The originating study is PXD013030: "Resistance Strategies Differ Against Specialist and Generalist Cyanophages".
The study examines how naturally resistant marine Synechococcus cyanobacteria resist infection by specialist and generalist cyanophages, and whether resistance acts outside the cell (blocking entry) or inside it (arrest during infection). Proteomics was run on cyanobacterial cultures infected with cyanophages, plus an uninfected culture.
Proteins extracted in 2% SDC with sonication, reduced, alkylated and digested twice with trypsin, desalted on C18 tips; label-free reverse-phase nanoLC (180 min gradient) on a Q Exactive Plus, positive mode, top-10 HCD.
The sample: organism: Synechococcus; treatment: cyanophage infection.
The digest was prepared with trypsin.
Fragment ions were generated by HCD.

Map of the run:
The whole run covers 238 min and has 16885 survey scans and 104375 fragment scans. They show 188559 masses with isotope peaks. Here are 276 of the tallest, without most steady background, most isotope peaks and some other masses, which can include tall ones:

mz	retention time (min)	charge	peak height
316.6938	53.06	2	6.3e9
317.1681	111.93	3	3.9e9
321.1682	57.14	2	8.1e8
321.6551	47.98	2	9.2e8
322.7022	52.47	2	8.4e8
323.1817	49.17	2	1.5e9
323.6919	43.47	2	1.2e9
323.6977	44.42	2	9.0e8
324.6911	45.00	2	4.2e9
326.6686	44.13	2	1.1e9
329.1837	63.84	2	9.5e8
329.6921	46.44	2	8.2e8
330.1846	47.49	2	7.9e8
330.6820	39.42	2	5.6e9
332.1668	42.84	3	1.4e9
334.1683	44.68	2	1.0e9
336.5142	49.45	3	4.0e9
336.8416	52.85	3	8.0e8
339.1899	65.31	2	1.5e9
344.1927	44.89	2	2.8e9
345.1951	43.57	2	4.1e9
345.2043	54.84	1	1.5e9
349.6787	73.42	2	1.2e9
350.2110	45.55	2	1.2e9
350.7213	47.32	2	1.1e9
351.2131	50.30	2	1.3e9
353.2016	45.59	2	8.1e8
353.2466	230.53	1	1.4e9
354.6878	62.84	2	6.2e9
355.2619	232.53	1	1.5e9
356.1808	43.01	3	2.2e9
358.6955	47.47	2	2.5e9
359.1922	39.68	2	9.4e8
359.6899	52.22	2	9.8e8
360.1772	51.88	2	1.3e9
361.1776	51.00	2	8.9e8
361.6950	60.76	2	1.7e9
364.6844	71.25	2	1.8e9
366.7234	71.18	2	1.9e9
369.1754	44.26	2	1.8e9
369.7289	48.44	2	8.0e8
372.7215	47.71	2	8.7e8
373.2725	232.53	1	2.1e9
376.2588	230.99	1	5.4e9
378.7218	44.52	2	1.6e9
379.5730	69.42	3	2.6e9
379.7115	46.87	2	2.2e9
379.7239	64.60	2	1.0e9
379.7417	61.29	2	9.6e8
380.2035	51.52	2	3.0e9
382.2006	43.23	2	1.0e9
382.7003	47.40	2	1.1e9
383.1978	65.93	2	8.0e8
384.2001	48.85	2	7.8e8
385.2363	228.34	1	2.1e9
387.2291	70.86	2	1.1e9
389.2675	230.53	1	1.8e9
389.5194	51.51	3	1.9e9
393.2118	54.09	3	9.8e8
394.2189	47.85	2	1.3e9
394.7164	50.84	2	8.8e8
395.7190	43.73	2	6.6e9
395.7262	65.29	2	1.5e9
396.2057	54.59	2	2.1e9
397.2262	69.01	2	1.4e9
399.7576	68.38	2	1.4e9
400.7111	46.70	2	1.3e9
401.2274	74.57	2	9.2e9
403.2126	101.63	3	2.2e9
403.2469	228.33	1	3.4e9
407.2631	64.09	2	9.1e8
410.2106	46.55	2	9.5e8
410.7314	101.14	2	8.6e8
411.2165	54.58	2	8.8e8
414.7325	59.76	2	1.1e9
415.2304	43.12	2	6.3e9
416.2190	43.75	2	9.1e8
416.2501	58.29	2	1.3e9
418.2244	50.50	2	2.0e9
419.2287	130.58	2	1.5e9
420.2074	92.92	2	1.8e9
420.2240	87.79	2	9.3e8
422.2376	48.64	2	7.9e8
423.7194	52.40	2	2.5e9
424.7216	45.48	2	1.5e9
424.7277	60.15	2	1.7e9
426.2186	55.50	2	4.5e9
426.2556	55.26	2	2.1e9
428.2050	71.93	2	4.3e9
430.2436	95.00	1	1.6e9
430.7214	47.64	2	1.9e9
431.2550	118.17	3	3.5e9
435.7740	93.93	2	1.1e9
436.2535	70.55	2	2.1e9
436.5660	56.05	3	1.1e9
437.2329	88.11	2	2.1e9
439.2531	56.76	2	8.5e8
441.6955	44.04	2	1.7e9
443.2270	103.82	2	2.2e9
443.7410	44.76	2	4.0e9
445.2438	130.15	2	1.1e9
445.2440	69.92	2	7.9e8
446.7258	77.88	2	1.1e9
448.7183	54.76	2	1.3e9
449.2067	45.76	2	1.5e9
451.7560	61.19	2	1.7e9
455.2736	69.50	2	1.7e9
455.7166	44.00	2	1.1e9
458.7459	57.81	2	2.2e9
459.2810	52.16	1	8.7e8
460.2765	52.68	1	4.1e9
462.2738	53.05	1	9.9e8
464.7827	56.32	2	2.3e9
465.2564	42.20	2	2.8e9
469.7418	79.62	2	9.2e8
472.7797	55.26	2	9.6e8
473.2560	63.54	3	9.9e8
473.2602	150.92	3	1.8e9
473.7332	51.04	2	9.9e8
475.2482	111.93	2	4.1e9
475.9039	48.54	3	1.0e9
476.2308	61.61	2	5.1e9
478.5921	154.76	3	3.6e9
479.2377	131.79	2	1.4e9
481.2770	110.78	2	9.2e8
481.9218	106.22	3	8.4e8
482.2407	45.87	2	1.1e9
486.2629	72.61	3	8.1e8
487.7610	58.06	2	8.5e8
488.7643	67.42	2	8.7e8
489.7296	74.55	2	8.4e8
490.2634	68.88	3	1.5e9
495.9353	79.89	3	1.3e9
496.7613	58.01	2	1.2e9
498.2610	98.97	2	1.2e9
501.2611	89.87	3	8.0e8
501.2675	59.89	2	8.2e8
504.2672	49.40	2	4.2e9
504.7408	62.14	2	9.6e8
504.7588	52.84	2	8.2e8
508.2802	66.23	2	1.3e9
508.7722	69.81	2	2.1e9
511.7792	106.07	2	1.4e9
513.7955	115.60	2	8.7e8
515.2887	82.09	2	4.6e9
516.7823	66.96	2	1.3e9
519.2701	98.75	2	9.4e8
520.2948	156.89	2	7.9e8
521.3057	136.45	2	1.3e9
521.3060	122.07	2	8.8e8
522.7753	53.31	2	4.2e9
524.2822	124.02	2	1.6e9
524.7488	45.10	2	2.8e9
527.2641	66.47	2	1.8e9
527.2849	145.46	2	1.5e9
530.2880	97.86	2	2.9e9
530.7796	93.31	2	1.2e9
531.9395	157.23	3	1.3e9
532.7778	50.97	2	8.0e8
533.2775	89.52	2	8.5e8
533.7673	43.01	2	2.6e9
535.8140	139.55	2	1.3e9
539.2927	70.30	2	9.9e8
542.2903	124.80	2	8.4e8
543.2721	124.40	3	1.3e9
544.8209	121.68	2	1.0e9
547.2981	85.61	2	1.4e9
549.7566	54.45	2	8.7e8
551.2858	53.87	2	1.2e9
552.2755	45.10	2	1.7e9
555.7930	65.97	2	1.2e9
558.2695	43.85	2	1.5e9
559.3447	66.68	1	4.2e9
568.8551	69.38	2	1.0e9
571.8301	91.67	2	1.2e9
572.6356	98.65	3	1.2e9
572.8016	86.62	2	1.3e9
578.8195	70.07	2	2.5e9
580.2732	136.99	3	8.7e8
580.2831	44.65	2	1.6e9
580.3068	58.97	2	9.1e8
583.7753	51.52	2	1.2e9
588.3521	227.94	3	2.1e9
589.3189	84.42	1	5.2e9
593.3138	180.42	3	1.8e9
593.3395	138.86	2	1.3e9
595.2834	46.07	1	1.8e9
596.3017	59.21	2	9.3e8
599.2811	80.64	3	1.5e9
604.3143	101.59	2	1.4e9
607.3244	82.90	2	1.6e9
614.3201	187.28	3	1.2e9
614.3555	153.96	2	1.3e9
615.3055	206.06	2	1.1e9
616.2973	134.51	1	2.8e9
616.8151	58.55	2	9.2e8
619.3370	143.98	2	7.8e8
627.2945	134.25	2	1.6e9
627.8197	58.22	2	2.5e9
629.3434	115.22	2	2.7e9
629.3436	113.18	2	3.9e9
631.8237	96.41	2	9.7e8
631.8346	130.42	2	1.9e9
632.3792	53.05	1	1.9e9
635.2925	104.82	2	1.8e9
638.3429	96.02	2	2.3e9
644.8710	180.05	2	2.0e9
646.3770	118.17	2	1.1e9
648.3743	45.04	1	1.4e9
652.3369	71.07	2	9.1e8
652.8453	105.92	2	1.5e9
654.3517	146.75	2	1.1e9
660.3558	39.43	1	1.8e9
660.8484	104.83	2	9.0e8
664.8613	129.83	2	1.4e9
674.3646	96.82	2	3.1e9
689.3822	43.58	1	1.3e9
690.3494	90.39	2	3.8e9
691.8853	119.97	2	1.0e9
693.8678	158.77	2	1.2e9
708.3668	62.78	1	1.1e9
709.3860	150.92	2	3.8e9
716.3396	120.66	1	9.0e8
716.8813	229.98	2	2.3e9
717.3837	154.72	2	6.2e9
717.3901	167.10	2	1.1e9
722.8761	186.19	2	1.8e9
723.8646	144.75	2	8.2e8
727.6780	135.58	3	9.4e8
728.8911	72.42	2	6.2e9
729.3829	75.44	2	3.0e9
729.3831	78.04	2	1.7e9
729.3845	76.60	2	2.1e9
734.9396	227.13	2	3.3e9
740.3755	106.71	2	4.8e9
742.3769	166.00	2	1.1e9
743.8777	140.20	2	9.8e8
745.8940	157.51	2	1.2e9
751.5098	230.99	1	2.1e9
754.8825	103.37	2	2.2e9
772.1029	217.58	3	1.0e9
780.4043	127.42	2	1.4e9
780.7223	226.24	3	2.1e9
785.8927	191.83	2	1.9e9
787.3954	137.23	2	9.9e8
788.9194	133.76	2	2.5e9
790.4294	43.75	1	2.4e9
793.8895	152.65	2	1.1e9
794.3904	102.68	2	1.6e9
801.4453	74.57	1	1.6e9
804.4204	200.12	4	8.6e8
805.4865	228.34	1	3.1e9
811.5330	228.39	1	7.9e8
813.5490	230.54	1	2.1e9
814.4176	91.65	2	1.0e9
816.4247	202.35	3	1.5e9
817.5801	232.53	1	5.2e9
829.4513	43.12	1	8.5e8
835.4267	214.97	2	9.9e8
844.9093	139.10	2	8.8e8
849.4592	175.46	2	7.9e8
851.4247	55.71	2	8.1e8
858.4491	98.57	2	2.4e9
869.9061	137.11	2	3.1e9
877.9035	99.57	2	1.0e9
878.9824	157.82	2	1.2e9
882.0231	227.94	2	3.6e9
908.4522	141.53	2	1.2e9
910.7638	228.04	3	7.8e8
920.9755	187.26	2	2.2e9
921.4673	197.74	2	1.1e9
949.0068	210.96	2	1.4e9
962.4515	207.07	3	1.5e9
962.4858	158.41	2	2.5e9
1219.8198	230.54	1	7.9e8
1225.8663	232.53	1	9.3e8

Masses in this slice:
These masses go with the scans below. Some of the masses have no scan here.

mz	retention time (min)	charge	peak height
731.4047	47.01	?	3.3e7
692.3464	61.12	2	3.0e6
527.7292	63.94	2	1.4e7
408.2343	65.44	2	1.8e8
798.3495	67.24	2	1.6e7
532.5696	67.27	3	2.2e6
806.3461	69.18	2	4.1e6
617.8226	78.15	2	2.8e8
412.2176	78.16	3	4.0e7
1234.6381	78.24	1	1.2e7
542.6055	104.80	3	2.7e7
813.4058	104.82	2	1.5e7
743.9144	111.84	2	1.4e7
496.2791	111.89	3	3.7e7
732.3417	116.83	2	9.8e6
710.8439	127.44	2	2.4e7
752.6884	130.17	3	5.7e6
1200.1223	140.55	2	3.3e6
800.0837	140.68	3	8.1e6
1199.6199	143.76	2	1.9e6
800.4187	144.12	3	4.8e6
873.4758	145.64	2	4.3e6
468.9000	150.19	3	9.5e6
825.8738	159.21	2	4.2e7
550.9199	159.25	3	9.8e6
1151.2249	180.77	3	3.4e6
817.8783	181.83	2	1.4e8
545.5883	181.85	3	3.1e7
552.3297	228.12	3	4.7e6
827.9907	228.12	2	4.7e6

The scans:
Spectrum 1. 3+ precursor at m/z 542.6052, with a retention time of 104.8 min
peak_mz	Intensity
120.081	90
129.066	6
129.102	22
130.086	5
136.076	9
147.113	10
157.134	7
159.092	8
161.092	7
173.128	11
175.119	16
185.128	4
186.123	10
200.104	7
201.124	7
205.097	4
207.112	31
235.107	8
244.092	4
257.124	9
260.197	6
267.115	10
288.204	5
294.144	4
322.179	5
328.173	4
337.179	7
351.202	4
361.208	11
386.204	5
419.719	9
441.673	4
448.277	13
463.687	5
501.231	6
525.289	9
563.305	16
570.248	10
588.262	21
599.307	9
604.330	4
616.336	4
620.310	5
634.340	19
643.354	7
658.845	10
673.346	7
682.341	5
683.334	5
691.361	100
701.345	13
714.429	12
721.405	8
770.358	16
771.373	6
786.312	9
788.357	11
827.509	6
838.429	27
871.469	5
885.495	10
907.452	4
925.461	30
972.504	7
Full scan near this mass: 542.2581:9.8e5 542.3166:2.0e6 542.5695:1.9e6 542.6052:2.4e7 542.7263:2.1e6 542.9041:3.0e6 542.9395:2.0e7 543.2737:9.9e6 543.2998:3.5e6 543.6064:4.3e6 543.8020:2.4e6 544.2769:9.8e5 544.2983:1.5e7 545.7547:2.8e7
Candidates, best first:
  GKAEDSISFGADSTLK (confidence 0.99)
Fragment ions: 147.113 y1, 260.197 y2, 448.277 y4, 563.305 y5, 634.340 y6, 691.361 y7, 838.429 y8, 419.719 y8^2, 925.461 y9, 186.123 b2, 386.204 b4, 501.231 b5, 588.262 b6, 701.345 b7, 129.102 y1-H2O, 130.086 y1-NH3, 616.336 y6-H2O, 673.346 y7-H2O, 337.179 y7-H2O^2, 907.452 y9-H2O, 120.081 b3-H2O^2, 570.248 b6-H2O, 683.334 b7-H2O, 129.066 int. GA, 173.128 int. SI-CO, 201.124 int. SI, 205.097 int. FG, 207.112 int. SF-CO, 235.107 int. SF, 244.092 int. GAD

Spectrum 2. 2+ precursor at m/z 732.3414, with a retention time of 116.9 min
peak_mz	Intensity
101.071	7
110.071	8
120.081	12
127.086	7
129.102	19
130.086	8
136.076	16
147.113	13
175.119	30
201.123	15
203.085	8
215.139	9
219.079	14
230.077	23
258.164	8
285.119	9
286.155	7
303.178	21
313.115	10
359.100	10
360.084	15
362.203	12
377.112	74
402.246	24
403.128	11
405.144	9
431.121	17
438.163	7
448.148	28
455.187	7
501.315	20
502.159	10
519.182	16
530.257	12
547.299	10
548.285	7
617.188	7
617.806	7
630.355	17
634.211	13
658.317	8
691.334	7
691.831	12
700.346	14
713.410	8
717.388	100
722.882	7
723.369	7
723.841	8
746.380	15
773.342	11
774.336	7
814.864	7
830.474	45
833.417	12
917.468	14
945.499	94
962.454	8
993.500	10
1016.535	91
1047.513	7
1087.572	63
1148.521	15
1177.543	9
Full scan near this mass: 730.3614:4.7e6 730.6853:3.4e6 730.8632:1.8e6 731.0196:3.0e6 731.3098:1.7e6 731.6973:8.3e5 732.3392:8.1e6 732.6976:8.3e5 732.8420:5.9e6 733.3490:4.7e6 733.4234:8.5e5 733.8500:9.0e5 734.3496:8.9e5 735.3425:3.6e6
Candidates, best first:
  DNM(ox)AADISEVVQR (confidence 0.99)
Fragment ions: 175.119 y1, 303.178 y2, 402.246 y3, 501.315 y4, 630.355 y5, 717.388 y6, 830.474 y7, 945.499 y8, 1016.535 y9, 1087.572 y10, 617.806 y11^2, 230.077 b2, 377.112 b3, 448.148 b4, 519.182 b5, 634.211 b6, 286.155 y2-NH3, 313.115 b3-CH4SO, 359.100 b3-H2O, 360.084 b3-NH3, 431.121 b4-NH3, 455.187 b5-CH4SO, 502.159 b5-NH3, 617.188 b6-NH3, 700.346 precursor-CH4SO^2, 201.123 int. IS, 219.079 int. M(ox)A, 405.144 int. M(ox)AAD, 101.071 immonium Q

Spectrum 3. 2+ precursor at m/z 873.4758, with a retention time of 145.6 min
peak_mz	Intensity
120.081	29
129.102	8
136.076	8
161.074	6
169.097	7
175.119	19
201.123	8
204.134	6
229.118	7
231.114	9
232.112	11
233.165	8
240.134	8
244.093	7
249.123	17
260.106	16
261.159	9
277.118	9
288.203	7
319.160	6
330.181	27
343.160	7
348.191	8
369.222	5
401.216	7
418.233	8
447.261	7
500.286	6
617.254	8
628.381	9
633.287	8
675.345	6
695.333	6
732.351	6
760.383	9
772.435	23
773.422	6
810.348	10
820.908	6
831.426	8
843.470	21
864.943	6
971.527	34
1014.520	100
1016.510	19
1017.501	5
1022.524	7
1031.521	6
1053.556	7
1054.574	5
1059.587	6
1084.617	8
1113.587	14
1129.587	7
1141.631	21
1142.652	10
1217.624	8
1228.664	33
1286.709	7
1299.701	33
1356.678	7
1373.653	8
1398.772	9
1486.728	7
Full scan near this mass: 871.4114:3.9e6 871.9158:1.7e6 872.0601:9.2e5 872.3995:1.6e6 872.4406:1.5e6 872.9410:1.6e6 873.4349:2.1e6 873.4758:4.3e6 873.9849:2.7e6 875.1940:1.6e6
Candidates, best first:
  FTVVASGIQAGSGPSVIR (confidence 0.99)
Fragment ions: 175.119 y1, 288.203 y2, 628.381 y6, 772.435 y8, 843.470 y9, 971.527 y10, 1084.617 y11, 1141.631 y12, 1228.664 y13, 1299.701 y14, 1398.772 y15, 249.123 b2, 348.191 b3, 447.261 b4, 231.114 b2-H2O, 330.181 b3-H2O, 500.286 b5-H2O, 1014.520 b11-NH3, 201.123 int. TV, 120.081 immonium F

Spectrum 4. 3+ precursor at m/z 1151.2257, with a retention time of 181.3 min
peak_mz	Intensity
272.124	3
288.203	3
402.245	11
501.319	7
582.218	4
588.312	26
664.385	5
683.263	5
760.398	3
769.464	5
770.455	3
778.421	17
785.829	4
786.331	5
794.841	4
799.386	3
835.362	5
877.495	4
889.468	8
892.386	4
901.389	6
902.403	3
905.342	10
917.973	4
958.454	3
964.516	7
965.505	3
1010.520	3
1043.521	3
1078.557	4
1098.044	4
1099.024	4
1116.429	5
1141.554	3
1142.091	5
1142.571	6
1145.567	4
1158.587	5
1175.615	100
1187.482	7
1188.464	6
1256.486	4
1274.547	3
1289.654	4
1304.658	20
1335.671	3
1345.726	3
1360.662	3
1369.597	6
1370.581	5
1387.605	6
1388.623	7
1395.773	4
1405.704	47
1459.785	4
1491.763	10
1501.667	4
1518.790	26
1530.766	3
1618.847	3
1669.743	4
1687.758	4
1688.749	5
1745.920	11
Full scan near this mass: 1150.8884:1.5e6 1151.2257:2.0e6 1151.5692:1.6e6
Candidates, best first: unidentified

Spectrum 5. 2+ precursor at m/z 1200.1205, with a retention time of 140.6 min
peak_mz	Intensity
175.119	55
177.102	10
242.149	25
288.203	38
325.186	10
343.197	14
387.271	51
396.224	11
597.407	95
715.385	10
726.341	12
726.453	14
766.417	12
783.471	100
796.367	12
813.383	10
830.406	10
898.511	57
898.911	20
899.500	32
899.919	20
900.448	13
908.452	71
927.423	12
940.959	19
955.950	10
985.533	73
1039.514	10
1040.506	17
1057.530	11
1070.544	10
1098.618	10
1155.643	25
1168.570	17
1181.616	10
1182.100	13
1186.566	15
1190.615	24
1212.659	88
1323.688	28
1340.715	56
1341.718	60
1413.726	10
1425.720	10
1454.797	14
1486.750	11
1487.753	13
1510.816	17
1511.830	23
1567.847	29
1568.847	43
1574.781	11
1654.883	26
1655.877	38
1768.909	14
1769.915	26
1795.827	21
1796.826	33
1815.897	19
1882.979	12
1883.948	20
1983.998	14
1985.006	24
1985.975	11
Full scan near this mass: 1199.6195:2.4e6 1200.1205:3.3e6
Candidates, best first:
  LQTATNNSGGIQGGISN(deam)GEPIVIR with an M+2 precursor (confidence 0.90)
Fragment ions: 175.119 y1, 288.203 y2, 387.271 y3, 597.407 y5, 726.453 y6, 783.471 y7, 898.511 y8, 985.533 y9, 1098.618 y10, 1155.643 y11, 1212.659 y12, 1340.715 y13, 1510.816 y15, 1567.847 y16, 1654.883 y17, 1768.909 y18, 1882.979 y19, 1983.998 y20, 242.149 b2, 343.197 b3, 830.406 b8, 1057.530 b11, 1323.688 y13-NH3, 325.186 b3-H2O, 396.224 b4-H2O, 726.341 b7-NH3, 813.383 b8-NH3, 927.423 b10-NH3, 1039.514 b11-H2O, 1040.506 b11-NH3, 1168.570 b12-NH3, 1190.615 precursor-NH3^2, 1341.718 y13+i, 1511.830 y15+i, 1568.847 y16+i, 1655.877 y17+i, 1769.915 y18+i, 1985.006 y20+i

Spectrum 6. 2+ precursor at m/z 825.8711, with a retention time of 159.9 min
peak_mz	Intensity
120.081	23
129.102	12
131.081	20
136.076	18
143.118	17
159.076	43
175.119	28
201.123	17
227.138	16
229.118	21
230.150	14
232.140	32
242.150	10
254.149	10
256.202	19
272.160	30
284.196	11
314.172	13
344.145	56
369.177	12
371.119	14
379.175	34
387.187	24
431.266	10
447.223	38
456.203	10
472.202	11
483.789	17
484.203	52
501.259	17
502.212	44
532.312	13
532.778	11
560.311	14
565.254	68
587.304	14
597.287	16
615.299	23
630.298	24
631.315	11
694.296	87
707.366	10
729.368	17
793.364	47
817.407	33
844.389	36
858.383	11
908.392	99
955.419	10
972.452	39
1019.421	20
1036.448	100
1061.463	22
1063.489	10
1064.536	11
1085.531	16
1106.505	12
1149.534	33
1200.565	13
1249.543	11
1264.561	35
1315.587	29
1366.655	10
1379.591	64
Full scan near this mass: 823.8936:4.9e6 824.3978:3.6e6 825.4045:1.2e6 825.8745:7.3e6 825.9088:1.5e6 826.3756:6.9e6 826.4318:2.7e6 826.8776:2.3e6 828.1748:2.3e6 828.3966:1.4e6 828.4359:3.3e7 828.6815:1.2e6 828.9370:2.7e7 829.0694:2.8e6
Candidates, best first:
  SAIDDLQDVEWM(ox)GR (confidence 0.99)
Fragment ions: 175.119 y1, 232.140 y2, 379.175 y3, 565.254 y4, 694.296 y5, 793.364 y6, 908.392 y7, 1036.448 y8, 1149.534 y9, 1264.561 y10, 1379.591 y11, 159.076 b2, 272.160 b3, 387.187 b4, 502.212 b5, 615.299 b6, 858.383 b8, 501.259 y4-CH4SO, 630.298 y5-CH4SO, 729.368 y6-CH4SO, 844.389 y7-CH4SO, 972.452 y8-CH4SO, 1019.421 y8-NH3, 1085.531 y9-CH4SO, 1200.565 y10-CH4SO, 1315.587 y11-CH4SO, 254.149 b3-H2O, 369.177 b4-H2O, 484.203 b5-H2O, 597.287 b6-H2O, 131.081 a2, 587.304 a6, 201.123 int. ID-CO, 229.118 int. ID, 242.150 int. LQ, 344.145 int. IDD, 472.202 int. DDLQ

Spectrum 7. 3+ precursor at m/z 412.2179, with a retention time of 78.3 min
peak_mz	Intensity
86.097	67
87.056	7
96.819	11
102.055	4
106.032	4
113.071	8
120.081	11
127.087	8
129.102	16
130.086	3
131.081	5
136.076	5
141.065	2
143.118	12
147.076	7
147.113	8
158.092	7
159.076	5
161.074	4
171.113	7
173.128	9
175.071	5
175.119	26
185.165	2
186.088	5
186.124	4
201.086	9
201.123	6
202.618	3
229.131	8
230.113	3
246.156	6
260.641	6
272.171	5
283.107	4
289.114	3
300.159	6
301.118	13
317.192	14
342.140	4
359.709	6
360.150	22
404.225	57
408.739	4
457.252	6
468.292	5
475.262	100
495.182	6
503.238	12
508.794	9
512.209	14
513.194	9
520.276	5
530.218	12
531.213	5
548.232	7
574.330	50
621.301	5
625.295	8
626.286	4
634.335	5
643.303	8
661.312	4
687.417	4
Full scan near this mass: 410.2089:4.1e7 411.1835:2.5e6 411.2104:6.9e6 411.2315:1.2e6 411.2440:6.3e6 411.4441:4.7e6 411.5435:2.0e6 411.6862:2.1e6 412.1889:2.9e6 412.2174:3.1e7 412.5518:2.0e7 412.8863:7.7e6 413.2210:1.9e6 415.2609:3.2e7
Candidates, best first:
  SSNASTIVASAAR (confidence 0.99)
Fragment ions: 175.119 y1, 246.156 y2, 317.192 y3, 404.225 y4, 202.618 y4^2, 475.262 y5, 574.330 y6, 687.417 y7, 175.071 b2, 289.114 b3, 360.150 b4, 548.232 b6, 661.312 b7, 158.092 y1-NH3, 229.131 y2-NH3, 457.252 y5-H2O, 342.140 b4-H2O, 530.218 b6-H2O, 643.303 b7-H2O, 147.076 a2, 131.081 int. AS-CO, 141.065 int. AS-H2O, 143.118 int. VA-CO, 159.076 int. AS, 171.113 int. VA, 186.088 int. NA, 230.113 int. ASA, 86.097 immonium L/I, 87.056 immonium N

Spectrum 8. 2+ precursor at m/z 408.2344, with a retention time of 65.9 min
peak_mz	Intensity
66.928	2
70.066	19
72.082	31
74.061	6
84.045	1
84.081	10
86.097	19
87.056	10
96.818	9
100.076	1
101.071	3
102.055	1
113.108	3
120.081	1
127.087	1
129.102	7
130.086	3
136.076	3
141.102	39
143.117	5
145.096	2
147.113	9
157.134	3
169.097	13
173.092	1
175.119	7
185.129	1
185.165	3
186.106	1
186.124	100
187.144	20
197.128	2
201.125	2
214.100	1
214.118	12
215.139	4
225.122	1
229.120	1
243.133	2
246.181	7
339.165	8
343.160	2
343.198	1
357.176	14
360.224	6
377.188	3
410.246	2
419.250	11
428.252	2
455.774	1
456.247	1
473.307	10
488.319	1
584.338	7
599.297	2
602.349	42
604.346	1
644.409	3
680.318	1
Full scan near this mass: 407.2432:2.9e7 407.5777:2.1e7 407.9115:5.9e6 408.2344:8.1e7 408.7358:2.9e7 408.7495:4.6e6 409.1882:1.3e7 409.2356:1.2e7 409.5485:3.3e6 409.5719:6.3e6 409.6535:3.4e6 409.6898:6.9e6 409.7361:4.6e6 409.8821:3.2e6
Candidates, best first:
  (cam)-GVELNVK (confidence 0.65)
Fragment ions: 147.113 y1, 246.181 y2, 360.224 y3, 473.307 y4, 602.349 y5, 214.118 b2, 343.160 b3, 456.247 b4, 129.102 y1-H2O, 130.086 y1-NH3, 343.198 y3-NH3, 584.338 y5-H2O, 87.056 a1, 186.124 a2, 428.252 a4, 201.125 int. VE-CO, 215.139 int. EL-CO, 225.122 int. EL-H2O, 229.120 int. VE, 243.133 int. EL, 339.165 int. ELN-H2O, 357.176 int. ELN, 72.082 immonium V, 84.045 immonium E-H2O, 84.081 immonium K-NH3, 86.097 immonium L/I, 102.055 immonium E

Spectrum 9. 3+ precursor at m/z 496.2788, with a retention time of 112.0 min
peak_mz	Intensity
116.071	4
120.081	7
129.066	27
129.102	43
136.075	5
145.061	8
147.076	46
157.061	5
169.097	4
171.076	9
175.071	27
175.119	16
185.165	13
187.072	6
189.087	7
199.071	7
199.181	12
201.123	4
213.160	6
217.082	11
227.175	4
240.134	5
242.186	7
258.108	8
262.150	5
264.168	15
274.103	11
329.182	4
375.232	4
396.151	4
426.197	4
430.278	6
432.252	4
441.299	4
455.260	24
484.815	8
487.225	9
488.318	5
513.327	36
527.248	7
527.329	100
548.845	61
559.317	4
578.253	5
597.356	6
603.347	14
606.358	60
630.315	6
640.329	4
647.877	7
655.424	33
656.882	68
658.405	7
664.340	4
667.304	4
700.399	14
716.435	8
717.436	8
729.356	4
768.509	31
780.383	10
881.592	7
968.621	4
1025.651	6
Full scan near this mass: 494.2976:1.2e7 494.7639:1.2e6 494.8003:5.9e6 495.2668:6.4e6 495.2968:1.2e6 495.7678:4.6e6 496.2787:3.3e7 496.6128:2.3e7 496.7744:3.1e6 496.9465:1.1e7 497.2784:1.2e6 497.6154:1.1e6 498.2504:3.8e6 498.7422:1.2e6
Candidates, best first:
  SSTDAGSLLKPALAR (confidence 0.99)
Fragment ions: 175.119 y1, 430.278 y4, 527.329 y5, 264.168 y5^2, 655.424 y6, 768.509 y7, 881.592 y8, 441.299 y8^2, 968.621 y9, 484.815 y9^2, 1025.651 y10, 513.327 y10^2, 548.845 y11^2, 606.358 y12^2, 656.882 y13^2, 700.399 y14^2, 175.071 b2, 597.356 y12-H2O^2, 647.877 y13-H2O^2, 157.061 b2-H2O, 258.108 b3-H2O, 147.076 a2, 129.066 int. AG, 145.061 int. GS, 169.097 int. PA, 171.076 int. ST-H2O, 187.072 int. DA, 189.087 int. ST, 199.071 int. TD-H2O, 199.181 int. LL-CO, 201.123 int. SL, 217.082 int. TD, 227.175 int. LL, 242.186 int. LK, 329.182 int. AGSL

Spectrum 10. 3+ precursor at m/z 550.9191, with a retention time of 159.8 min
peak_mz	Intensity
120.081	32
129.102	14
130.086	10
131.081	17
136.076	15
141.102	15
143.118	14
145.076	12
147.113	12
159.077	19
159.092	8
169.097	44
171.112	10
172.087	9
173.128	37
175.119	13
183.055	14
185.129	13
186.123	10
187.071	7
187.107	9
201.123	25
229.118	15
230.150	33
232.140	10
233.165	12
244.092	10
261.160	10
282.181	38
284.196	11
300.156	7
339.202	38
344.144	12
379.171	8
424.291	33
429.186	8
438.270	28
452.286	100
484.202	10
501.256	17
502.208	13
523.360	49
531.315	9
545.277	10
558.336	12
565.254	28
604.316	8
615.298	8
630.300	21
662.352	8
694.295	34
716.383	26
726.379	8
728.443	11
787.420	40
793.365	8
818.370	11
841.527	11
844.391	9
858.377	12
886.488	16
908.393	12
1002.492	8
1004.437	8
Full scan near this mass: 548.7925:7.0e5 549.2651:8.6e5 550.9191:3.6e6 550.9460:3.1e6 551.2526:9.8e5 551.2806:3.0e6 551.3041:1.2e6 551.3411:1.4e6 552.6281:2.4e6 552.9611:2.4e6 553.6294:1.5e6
The same neutral mass as scan 6, in a different charge state and at about the same time. The peaks in common include scan 6's b8, y1, y2, y3, y4, y5, y6 and y7.
Candidates, best first:
  SAIDDLQDVEWM(ox)GR (confidence 0.99)
Fragment ions: 175.119 y1, 232.140 y2, 379.171 y3, 565.254 y4, 694.295 y5, 793.365 y6, 908.393 y7, 159.077 b2, 502.208 b5, 615.298 b6, 858.377 b8, 501.256 y4-CH4SO, 630.300 y5-CH4SO, 844.391 y7-CH4SO, 484.202 b5-H2O, 131.081 a2, 159.092 immonium W

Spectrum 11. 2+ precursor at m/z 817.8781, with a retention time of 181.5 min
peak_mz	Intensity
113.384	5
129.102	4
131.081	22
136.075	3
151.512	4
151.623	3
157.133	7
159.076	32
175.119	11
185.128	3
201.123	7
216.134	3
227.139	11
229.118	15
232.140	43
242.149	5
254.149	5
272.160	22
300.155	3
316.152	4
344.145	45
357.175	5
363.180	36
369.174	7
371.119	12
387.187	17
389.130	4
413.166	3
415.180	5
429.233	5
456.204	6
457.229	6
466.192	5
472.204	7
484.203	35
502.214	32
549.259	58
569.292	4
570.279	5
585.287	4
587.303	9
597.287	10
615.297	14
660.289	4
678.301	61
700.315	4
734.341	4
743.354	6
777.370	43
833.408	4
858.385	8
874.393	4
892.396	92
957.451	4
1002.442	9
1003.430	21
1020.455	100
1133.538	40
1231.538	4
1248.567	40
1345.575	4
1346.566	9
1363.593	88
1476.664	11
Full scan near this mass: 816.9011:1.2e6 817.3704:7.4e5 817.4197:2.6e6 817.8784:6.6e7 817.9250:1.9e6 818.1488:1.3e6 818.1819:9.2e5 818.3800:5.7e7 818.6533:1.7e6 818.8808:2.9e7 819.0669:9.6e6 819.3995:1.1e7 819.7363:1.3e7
Compared with scan 6, the neutral mass is about 15.99 Da lighter. Recurring here: scan 6's b2, b3, b4, b5, b6, b8, y1 and y2. Shifted by that mass: that scan's y3 to 363.180, y4 to 549.259, y5 to 678.301, y6 to 777.370, y7 to 892.396.
Candidates, best first:
  SAIDDLQDVEWMGR (confidence 0.99)
Fragment ions: 175.119 y1, 232.140 y2, 363.180 y3, 549.259 y4, 678.301 y5, 777.370 y6, 892.396 y7, 1020.455 y8, 1133.538 y9, 1248.567 y10, 1363.593 y11, 1476.664 y12, 159.076 b2, 272.160 b3, 387.187 b4, 502.214 b5, 615.297 b6, 743.354 b7, 858.385 b8, 957.451 b9, 660.289 y5-H2O, 874.393 y7-H2O, 1002.442 y8-H2O, 1003.430 y8-NH3, 1231.538 y10-NH3, 1345.575 y11-H2O, 1346.566 y11-NH3, 254.149 b3-H2O, 369.174 b4-H2O, 484.203 b5-H2O, 597.287 b6-H2O, 131.081 a2, 587.303 a6, 157.133 int. AI-CO, 185.128 int. AI, 201.123 int. ID-CO, 229.118 int. ID, 242.149 int. LQ, 300.155 int. AID, 344.145 int. IDD, 357.175 int. DLQ, 415.180 int. AIDD, 457.229 int. IDDL, 472.204 int. DDLQ

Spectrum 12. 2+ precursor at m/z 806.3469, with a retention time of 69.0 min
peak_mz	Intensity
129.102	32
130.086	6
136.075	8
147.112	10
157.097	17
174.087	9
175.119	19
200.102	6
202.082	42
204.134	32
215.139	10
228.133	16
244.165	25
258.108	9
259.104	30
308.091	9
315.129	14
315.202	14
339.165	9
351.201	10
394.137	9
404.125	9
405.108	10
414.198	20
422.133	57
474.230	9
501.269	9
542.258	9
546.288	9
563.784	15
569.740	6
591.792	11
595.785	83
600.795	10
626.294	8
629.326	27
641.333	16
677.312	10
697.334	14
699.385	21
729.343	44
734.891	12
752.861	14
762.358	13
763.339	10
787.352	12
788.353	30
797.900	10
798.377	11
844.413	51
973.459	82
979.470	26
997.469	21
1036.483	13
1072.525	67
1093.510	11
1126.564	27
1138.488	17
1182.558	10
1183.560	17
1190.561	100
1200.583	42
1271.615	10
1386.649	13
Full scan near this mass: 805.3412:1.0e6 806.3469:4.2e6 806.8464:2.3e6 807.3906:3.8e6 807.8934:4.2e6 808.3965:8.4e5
Candidates, best first:
  NSGM(diox)PGGPGQAM(ox)QFGK (confidence 0.90)
Fragment ions: 147.112 y1, 204.134 y2, 351.201 y3, 626.294 y5, 697.334 y6, 979.470 y9, 1036.483 y10, 1093.510 y11, 1190.561 y12, 595.785 y12^2, 202.082 b2, 259.104 b3, 422.133 b4, 129.102 y1-H2O, 130.086 y1-NH3, 1126.564 y12-CH4SO, 563.784 y12-CH4SO^2, 404.125 b4-H2O, 405.108 b4-NH3, 174.087 a2, 394.137 a4, 308.091 int. SGM(diox)

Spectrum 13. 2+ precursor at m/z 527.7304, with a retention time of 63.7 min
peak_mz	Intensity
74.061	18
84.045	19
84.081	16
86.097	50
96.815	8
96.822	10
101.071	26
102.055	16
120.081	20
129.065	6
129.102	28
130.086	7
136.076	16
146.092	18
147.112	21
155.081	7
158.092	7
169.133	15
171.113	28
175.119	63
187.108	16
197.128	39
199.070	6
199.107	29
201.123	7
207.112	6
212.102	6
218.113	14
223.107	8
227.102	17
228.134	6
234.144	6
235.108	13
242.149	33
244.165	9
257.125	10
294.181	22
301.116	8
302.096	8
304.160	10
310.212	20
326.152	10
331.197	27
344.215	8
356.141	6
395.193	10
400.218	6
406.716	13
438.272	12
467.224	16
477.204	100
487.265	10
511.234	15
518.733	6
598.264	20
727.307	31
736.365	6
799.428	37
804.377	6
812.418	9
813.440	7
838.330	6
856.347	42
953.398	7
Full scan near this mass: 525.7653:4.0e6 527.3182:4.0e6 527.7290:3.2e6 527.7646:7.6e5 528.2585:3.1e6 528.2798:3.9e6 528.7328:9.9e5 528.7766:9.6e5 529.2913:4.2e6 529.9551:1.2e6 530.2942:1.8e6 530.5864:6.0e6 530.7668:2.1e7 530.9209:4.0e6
Candidates, best first:
  TPEEMYER (confidence 0.99)
Fragment ions: 175.119 y1, 304.160 y2, 467.224 y3, 598.264 y4, 727.307 y5, 856.347 y6, 953.398 y7, 477.204 y7^2, 199.107 b2, 158.092 y1-NH3, 74.061 a1, 171.113 a2, 356.141 int. PEE, 84.045 immonium E-H2O, 102.055 immonium E, 136.076 immonium Y

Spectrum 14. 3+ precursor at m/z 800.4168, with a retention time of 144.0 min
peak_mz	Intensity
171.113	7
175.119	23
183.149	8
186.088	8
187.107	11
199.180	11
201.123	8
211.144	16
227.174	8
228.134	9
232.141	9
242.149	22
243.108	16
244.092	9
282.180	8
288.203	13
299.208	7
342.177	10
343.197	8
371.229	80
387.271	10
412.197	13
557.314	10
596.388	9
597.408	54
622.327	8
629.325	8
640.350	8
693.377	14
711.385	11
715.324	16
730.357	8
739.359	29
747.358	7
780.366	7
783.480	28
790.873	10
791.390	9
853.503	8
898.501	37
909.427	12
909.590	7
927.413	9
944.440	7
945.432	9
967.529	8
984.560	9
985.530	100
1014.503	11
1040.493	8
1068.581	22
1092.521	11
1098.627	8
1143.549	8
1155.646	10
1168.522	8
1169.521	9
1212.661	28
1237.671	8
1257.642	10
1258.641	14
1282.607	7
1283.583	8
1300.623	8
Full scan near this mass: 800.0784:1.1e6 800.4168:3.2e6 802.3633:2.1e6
Candidates, best first:
  LQTATNNSGGIQGGISN(deam)GEPIVIR with an M+2 precursor (confidence 0.90)
Fragment ions: 175.119 y1, 288.203 y2, 387.271 y3, 597.408 y5, 299.208 y5^2, 898.501 y8, 985.530 y9, 1155.646 y11, 1212.661 y12, 242.149 b2, 343.197 b3, 629.325 b6, 944.440 b10, 967.529 y9-H2O, 927.413 b10-NH3, 1040.493 b11-NH3, 1282.607 b14-NH3, 171.113 int. GI, 183.149 int. PI-CO, 186.088 int. QG, 201.123 int. IS, 211.144 int. PI, 228.134 int. GGI, 243.108 int. QGG

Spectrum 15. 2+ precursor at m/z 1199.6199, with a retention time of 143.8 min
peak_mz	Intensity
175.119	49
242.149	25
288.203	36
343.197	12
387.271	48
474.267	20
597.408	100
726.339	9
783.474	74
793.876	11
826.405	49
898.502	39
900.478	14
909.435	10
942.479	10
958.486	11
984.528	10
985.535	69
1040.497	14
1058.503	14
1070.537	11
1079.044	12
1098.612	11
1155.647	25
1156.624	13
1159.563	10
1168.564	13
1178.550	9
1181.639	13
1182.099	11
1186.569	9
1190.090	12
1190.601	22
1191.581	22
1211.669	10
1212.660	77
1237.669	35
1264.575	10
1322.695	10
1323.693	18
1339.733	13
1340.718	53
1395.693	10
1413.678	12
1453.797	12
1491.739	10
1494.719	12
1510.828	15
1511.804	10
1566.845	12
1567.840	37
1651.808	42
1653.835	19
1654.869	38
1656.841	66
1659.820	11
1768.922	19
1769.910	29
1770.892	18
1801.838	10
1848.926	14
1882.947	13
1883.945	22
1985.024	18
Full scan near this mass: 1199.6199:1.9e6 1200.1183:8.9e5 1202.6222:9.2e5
Candidates, best first:
  LQTATNNSGGIQGGISN(deam)GEPIVIR with an M+1 precursor (confidence 0.90)
Fragment ions: 175.119 y1, 288.203 y2, 387.271 y3, 597.408 y5, 783.474 y7, 898.502 y8, 985.535 y9, 1098.612 y10, 1155.647 y11, 1212.660 y12, 1340.718 y13, 1453.797 y14, 1510.828 y15, 1567.840 y16, 1654.869 y17, 1768.922 y18, 1882.947 y19, 242.149 b2, 343.197 b3, 1322.695 y13-H2O, 1323.693 y13-NH3, 726.339 b7-NH3, 1040.497 b11-NH3, 1168.564 b12-NH3, 1395.693 b15-NH3, 1190.601 precursor-NH3^2, 1883.945 y19+i

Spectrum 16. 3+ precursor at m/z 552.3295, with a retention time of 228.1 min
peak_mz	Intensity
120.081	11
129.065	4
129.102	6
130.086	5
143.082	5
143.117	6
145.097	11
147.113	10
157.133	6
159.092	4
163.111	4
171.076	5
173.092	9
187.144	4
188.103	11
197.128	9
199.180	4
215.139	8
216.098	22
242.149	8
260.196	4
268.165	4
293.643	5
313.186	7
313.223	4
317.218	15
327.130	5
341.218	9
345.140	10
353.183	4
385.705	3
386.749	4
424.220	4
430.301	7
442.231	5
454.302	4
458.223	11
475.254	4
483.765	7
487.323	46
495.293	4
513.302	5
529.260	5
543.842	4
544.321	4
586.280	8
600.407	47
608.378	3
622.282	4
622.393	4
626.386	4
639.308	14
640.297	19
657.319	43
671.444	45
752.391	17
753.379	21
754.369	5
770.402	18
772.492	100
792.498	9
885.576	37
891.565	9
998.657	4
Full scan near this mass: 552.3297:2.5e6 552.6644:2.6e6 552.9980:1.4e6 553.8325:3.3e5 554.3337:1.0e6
Candidates, best first:
  NTEIQALITALGLGIK (confidence 0.99)
Fragment ions: 147.113 y1, 260.196 y2, 317.218 y3, 430.301 y4, 487.323 y5, 600.407 y6, 671.444 y7, 772.492 y8, 386.749 y8^2, 885.576 y9, 998.657 y10, 216.098 b2, 345.140 b3, 458.223 b4, 586.280 b5, 657.319 b6, 770.402 b7, 129.102 y1-H2O, 130.086 y1-NH3, 327.130 b3-H2O, 639.308 b6-H2O, 640.297 b6-NH3, 752.391 b7-H2O, 753.379 b7-NH3, 188.103 a2, 145.097 int. TA-CO, 173.092 int. TA, 187.144 int. IT-CO, 197.128 int. IT-H2O, 215.139 int. IT, 242.149 int. IQ, 313.186 int. IQA, 341.218 int. LGLG, 442.231 int. EIQA

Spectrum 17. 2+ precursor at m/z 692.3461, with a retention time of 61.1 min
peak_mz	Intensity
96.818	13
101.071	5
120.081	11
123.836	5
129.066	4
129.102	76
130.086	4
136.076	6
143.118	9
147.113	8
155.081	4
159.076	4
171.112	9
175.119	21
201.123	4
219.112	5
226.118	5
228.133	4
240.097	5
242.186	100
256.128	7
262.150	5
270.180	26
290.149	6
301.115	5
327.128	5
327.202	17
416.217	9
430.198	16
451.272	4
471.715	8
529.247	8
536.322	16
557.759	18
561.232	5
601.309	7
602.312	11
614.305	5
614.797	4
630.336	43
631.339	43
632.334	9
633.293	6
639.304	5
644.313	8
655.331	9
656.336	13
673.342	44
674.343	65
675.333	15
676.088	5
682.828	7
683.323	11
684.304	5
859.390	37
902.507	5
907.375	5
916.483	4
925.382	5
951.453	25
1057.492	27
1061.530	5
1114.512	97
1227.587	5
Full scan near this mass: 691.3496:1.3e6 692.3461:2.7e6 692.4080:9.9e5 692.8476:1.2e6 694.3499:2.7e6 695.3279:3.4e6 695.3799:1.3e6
Candidates, best first:
  (cam)-VLGPTPEQQSDR (confidence 0.65)
Fragment ions: 175.119 y1, 290.149 y2, 633.293 y5, 859.390 y7, 430.198 y7^2, 1057.492 y9, 529.247 y9^2, 1114.512 y10, 557.759 y10^2, 1227.587 y11, 614.305 y11^2, 270.180 b2, 327.202 b3, 471.715 y8-H2O^2, 129.102 a1, 242.186 a2, 143.118 int. LG-CO, 155.081 int. GP, 171.112 int. LG, 256.128 int. GPT, 101.071 immonium Q

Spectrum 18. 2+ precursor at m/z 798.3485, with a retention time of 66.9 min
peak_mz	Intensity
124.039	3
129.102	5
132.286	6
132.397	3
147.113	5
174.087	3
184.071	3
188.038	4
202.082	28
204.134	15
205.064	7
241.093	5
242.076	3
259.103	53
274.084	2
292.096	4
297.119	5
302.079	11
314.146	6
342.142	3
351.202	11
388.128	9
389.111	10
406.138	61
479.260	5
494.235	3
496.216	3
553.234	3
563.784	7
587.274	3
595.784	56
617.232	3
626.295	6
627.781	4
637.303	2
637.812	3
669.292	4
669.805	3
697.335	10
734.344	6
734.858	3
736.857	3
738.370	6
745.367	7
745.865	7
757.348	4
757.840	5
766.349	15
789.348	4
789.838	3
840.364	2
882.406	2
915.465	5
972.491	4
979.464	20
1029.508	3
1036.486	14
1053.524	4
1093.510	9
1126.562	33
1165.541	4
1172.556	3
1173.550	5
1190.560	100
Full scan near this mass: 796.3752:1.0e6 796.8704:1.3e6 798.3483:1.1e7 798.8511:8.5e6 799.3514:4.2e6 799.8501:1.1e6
Against scan 12, this peptide measures about 16.00 Da lighter. Recurring here: scan 12's y3, y5, y6, y9, y10, y11, y12 and y12^2. Shifted by that mass: scan 12's b4 to 406.138.
Candidates, best first:
  NSGM(ox)PGGPGQAM(ox)QFGK (confidence 0.99)
Fragment ions: 147.113 y1, 204.134 y2, 351.202 y3, 479.260 y4, 626.295 y5, 697.335 y6, 882.406 y8, 979.464 y9, 1036.486 y10, 1093.510 y11, 1190.560 y12, 595.784 y12^2, 202.082 b2, 259.103 b3, 406.138 b4, 617.232 b7, 129.102 y1-H2O, 915.465 y9-CH4SO, 972.491 y10-CH4SO, 1029.508 y11-CH4SO, 1126.562 y12-CH4SO, 563.784 y12-CH4SO^2, 587.274 y12-NH3^2, 184.071 b2-H2O, 241.093 b3-H2O, 242.076 b3-NH3, 342.142 b4-CH4SO, 388.128 b4-H2O, 389.111 b4-NH3, 496.216 b6-CH4SO, 553.234 b7-CH4SO, 174.087 a2, 766.349 precursor-CH4SO^2, 789.348 precursor-H2O^2, 789.838 precursor-NH3^2, 205.064 int. GM(ox), 274.084 int. SGM(ox)-H2O, 292.096 int. SGM(ox), 494.235 int. PGGPGQ

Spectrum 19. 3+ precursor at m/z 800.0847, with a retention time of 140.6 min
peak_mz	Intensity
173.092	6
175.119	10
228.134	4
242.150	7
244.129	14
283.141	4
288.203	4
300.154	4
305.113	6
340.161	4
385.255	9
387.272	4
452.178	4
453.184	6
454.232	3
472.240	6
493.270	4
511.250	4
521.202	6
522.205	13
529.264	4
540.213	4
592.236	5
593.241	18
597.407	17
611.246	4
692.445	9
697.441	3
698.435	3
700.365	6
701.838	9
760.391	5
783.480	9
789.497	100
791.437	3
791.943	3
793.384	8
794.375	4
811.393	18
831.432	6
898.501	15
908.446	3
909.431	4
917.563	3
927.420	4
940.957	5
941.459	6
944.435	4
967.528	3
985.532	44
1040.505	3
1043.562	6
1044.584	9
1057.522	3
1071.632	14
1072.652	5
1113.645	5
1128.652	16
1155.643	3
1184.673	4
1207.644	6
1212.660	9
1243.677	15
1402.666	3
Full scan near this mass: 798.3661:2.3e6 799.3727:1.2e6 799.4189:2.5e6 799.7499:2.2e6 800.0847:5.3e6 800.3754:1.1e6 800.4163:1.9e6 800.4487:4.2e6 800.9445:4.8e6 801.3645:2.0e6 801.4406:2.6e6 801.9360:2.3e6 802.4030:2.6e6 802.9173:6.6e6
Candidates, best first:
  LQTATNNSGGIQGGISN(deam)GEPIVIR with an M+1 precursor (confidence 0.90)
Fragment ions: 175.119 y1, 288.203 y2, 387.272 y3, 597.407 y5, 783.480 y7, 898.501 y8, 985.532 y9, 493.270 y9^2, 1155.643 y11, 1212.660 y12, 242.150 b2, 944.435 b10, 1057.522 b11, 967.528 y9-H2O, 927.420 b10-NH3, 1040.505 b11-NH3, 228.134 int. GGI

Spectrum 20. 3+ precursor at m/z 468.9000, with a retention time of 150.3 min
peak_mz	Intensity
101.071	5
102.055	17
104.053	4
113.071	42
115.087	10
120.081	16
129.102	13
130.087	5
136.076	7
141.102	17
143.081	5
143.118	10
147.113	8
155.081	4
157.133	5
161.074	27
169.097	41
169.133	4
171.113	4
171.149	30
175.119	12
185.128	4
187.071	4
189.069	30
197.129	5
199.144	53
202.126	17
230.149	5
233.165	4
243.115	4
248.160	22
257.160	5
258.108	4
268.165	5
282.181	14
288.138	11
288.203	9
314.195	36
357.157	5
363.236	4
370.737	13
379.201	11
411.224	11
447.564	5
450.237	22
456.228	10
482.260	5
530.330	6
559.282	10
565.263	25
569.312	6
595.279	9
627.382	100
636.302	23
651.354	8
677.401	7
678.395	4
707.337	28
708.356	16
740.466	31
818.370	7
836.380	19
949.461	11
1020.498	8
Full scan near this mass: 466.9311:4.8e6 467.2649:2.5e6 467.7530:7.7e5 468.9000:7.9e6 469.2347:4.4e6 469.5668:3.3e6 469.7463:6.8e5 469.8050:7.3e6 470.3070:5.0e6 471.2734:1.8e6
Candidates, best first:
  GMVPAIEAADAMTK (confidence 0.99)
Fragment ions: 147.113 y1, 248.160 y2, 379.201 y3, 450.237 y4, 565.263 y5, 636.302 y6, 707.337 y7, 836.380 y8, 949.461 y9, 1020.498 y10, 559.282 y11^2, 189.069 b2, 288.138 b3, 456.228 b5, 569.312 b6, 129.102 y1-H2O, 130.087 y1-NH3, 230.149 y2-H2O, 818.370 y8-H2O, 161.074 a2, 258.108 int. AAD, 268.165 int. VPA, 282.181 int. PAI, 411.224 int. PAIE, 482.260 int. PAIEA, 102.055 immonium E, 104.053 immonium M

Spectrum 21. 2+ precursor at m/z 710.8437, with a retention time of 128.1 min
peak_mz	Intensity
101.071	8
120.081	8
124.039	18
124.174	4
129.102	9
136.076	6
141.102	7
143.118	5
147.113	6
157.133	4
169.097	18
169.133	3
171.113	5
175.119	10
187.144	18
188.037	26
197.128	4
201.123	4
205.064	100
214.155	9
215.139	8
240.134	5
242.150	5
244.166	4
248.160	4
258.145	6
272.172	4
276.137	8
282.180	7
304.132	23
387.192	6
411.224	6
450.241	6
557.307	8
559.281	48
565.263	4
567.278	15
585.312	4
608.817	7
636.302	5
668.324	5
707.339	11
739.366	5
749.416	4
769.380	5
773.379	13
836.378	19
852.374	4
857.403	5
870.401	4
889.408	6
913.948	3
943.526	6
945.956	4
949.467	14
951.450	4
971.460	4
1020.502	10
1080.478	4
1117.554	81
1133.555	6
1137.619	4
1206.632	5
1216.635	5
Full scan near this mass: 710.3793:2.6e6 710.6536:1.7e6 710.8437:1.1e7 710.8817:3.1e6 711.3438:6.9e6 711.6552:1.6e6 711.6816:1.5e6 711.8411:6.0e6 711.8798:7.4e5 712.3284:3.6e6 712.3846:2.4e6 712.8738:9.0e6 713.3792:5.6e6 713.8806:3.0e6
Relative to scan 20, the neutral mass is about 15.99 Da heavier. Recurring here: scan 20's y4, y5, y6, y7, y8, y9, y10 and y11^2. Shifted by that mass: scan 20's b2 to 205.064, b3 to 304.132.
Candidates, best first:
  GM(ox)VPAIEAADAMTK (confidence 0.99)
Fragment ions: 147.113 y1, 248.160 y2, 450.241 y4, 565.263 y5, 636.302 y6, 707.339 y7, 836.378 y8, 949.467 y9, 1020.502 y10, 1117.554 y11, 559.281 y11^2, 608.817 y12^2, 205.064 b2, 304.132 b3, 129.102 y1-H2O, 240.134 b3-CH4SO, 276.137 a3, 141.102 int. PA-CO, 169.097 int. PA, 169.133 int. VP-CO, 197.128 int. VP, 282.180 int. PAI, 411.224 int. PAIE

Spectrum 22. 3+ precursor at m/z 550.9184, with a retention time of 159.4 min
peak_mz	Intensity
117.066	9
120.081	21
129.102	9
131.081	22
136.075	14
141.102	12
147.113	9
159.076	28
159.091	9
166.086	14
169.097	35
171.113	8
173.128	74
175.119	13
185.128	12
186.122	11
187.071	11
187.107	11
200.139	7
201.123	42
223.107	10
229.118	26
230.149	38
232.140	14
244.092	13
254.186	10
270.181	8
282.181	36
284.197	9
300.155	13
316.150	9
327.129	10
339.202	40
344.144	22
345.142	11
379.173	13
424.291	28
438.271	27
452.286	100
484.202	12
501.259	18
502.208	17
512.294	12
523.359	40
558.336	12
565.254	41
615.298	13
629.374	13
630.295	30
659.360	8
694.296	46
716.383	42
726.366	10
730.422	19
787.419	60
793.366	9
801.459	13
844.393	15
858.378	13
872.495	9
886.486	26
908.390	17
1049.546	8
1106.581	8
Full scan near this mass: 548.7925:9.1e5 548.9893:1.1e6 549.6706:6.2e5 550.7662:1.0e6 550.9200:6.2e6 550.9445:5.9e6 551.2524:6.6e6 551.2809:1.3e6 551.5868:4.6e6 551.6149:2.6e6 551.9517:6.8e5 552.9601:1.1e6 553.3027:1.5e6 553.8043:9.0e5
Same precursor as scan 10 and at about the same time. Shared peaks include that scan's b8, y1, y2, y3, y4, y5, y6 and y7.
Candidates, best first:
  SAIDDLQDVEWM(ox)GR (confidence 0.99)
Fragment ions: 175.119 y1, 232.140 y2, 379.173 y3, 565.254 y4, 694.296 y5, 793.366 y6, 908.390 y7, 159.076 b2, 502.208 b5, 615.298 b6, 858.378 b8, 501.259 y4-CH4SO, 630.295 y5-CH4SO, 844.393 y7-CH4SO, 484.202 b5-H2O, 131.081 a2, 300.155 int. AID, 344.144 int. IDD, 159.091 immonium W

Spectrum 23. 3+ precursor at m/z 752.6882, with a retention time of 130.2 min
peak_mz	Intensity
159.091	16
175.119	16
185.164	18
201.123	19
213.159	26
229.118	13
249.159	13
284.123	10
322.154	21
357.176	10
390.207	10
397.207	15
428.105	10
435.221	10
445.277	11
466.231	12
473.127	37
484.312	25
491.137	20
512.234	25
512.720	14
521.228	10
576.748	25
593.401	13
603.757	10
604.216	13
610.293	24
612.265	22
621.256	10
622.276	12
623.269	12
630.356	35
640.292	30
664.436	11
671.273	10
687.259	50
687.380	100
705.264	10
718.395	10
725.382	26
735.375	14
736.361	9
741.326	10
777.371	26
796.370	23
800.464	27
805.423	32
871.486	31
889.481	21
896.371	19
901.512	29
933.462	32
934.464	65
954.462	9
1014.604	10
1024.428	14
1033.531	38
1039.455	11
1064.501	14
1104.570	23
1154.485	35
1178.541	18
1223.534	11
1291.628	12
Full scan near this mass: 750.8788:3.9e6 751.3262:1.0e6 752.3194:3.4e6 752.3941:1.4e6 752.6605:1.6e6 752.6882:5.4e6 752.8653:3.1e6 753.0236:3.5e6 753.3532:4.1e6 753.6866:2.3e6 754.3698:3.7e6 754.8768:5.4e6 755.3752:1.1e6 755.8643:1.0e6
Candidates, best first: unidentified

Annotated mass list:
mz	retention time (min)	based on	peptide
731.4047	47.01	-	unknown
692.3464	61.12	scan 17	(cam)-VLGPTPEQQSDR (uncertain)
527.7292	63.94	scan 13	TPEEMYER
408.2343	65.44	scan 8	(cam)-GVELNVK (uncertain)
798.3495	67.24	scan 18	NSGM(ox)PGGPGQAM(ox)QFGK
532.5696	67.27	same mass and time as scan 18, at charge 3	NSGM(ox)PGGPGQAM(ox)QFGK
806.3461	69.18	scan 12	NSGM(diox)PGGPGQAM(ox)QFGK
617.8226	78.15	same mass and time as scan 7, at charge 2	SSNASTIVASAAR
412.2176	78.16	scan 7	SSNASTIVASAAR
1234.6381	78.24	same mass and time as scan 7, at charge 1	SSNASTIVASAAR
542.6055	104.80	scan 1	GKAEDSISFGADSTLK
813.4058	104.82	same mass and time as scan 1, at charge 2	GKAEDSISFGADSTLK
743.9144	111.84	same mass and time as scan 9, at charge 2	SSTDAGSLLKPALAR
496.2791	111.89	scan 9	SSTDAGSLLKPALAR
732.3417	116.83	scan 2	DNM(ox)AADISEVVQR
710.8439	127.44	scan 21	GM(ox)VPAIEAADAMTK
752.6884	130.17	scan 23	unknown
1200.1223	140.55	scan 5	LQTATNNSGGIQGGISN(deam)GEPIVIR with an M+2 precursor
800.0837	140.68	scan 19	LQTATNNSGGIQGGISN(deam)GEPIVIR with an M+1 precursor
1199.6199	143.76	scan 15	LQTATNNSGGIQGGISN(deam)GEPIVIR with an M+1 precursor
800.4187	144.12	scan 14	LQTATNNSGGIQGGISN(deam)GEPIVIR with an M+2 precursor
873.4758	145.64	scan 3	FTVVASGIQAGSGPSVIR
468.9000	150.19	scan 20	GMVPAIEAADAMTK
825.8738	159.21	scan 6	SAIDDLQDVEWM(ox)GR
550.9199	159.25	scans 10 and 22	SAIDDLQDVEWM(ox)GR
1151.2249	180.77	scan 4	unknown
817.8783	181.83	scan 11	SAIDDLQDVEWMGR
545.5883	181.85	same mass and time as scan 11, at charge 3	SAIDDLQDVEWMGR
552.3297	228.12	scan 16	NTEIQALITALGLGIK
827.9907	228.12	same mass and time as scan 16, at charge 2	NTEIQALITALGLGIK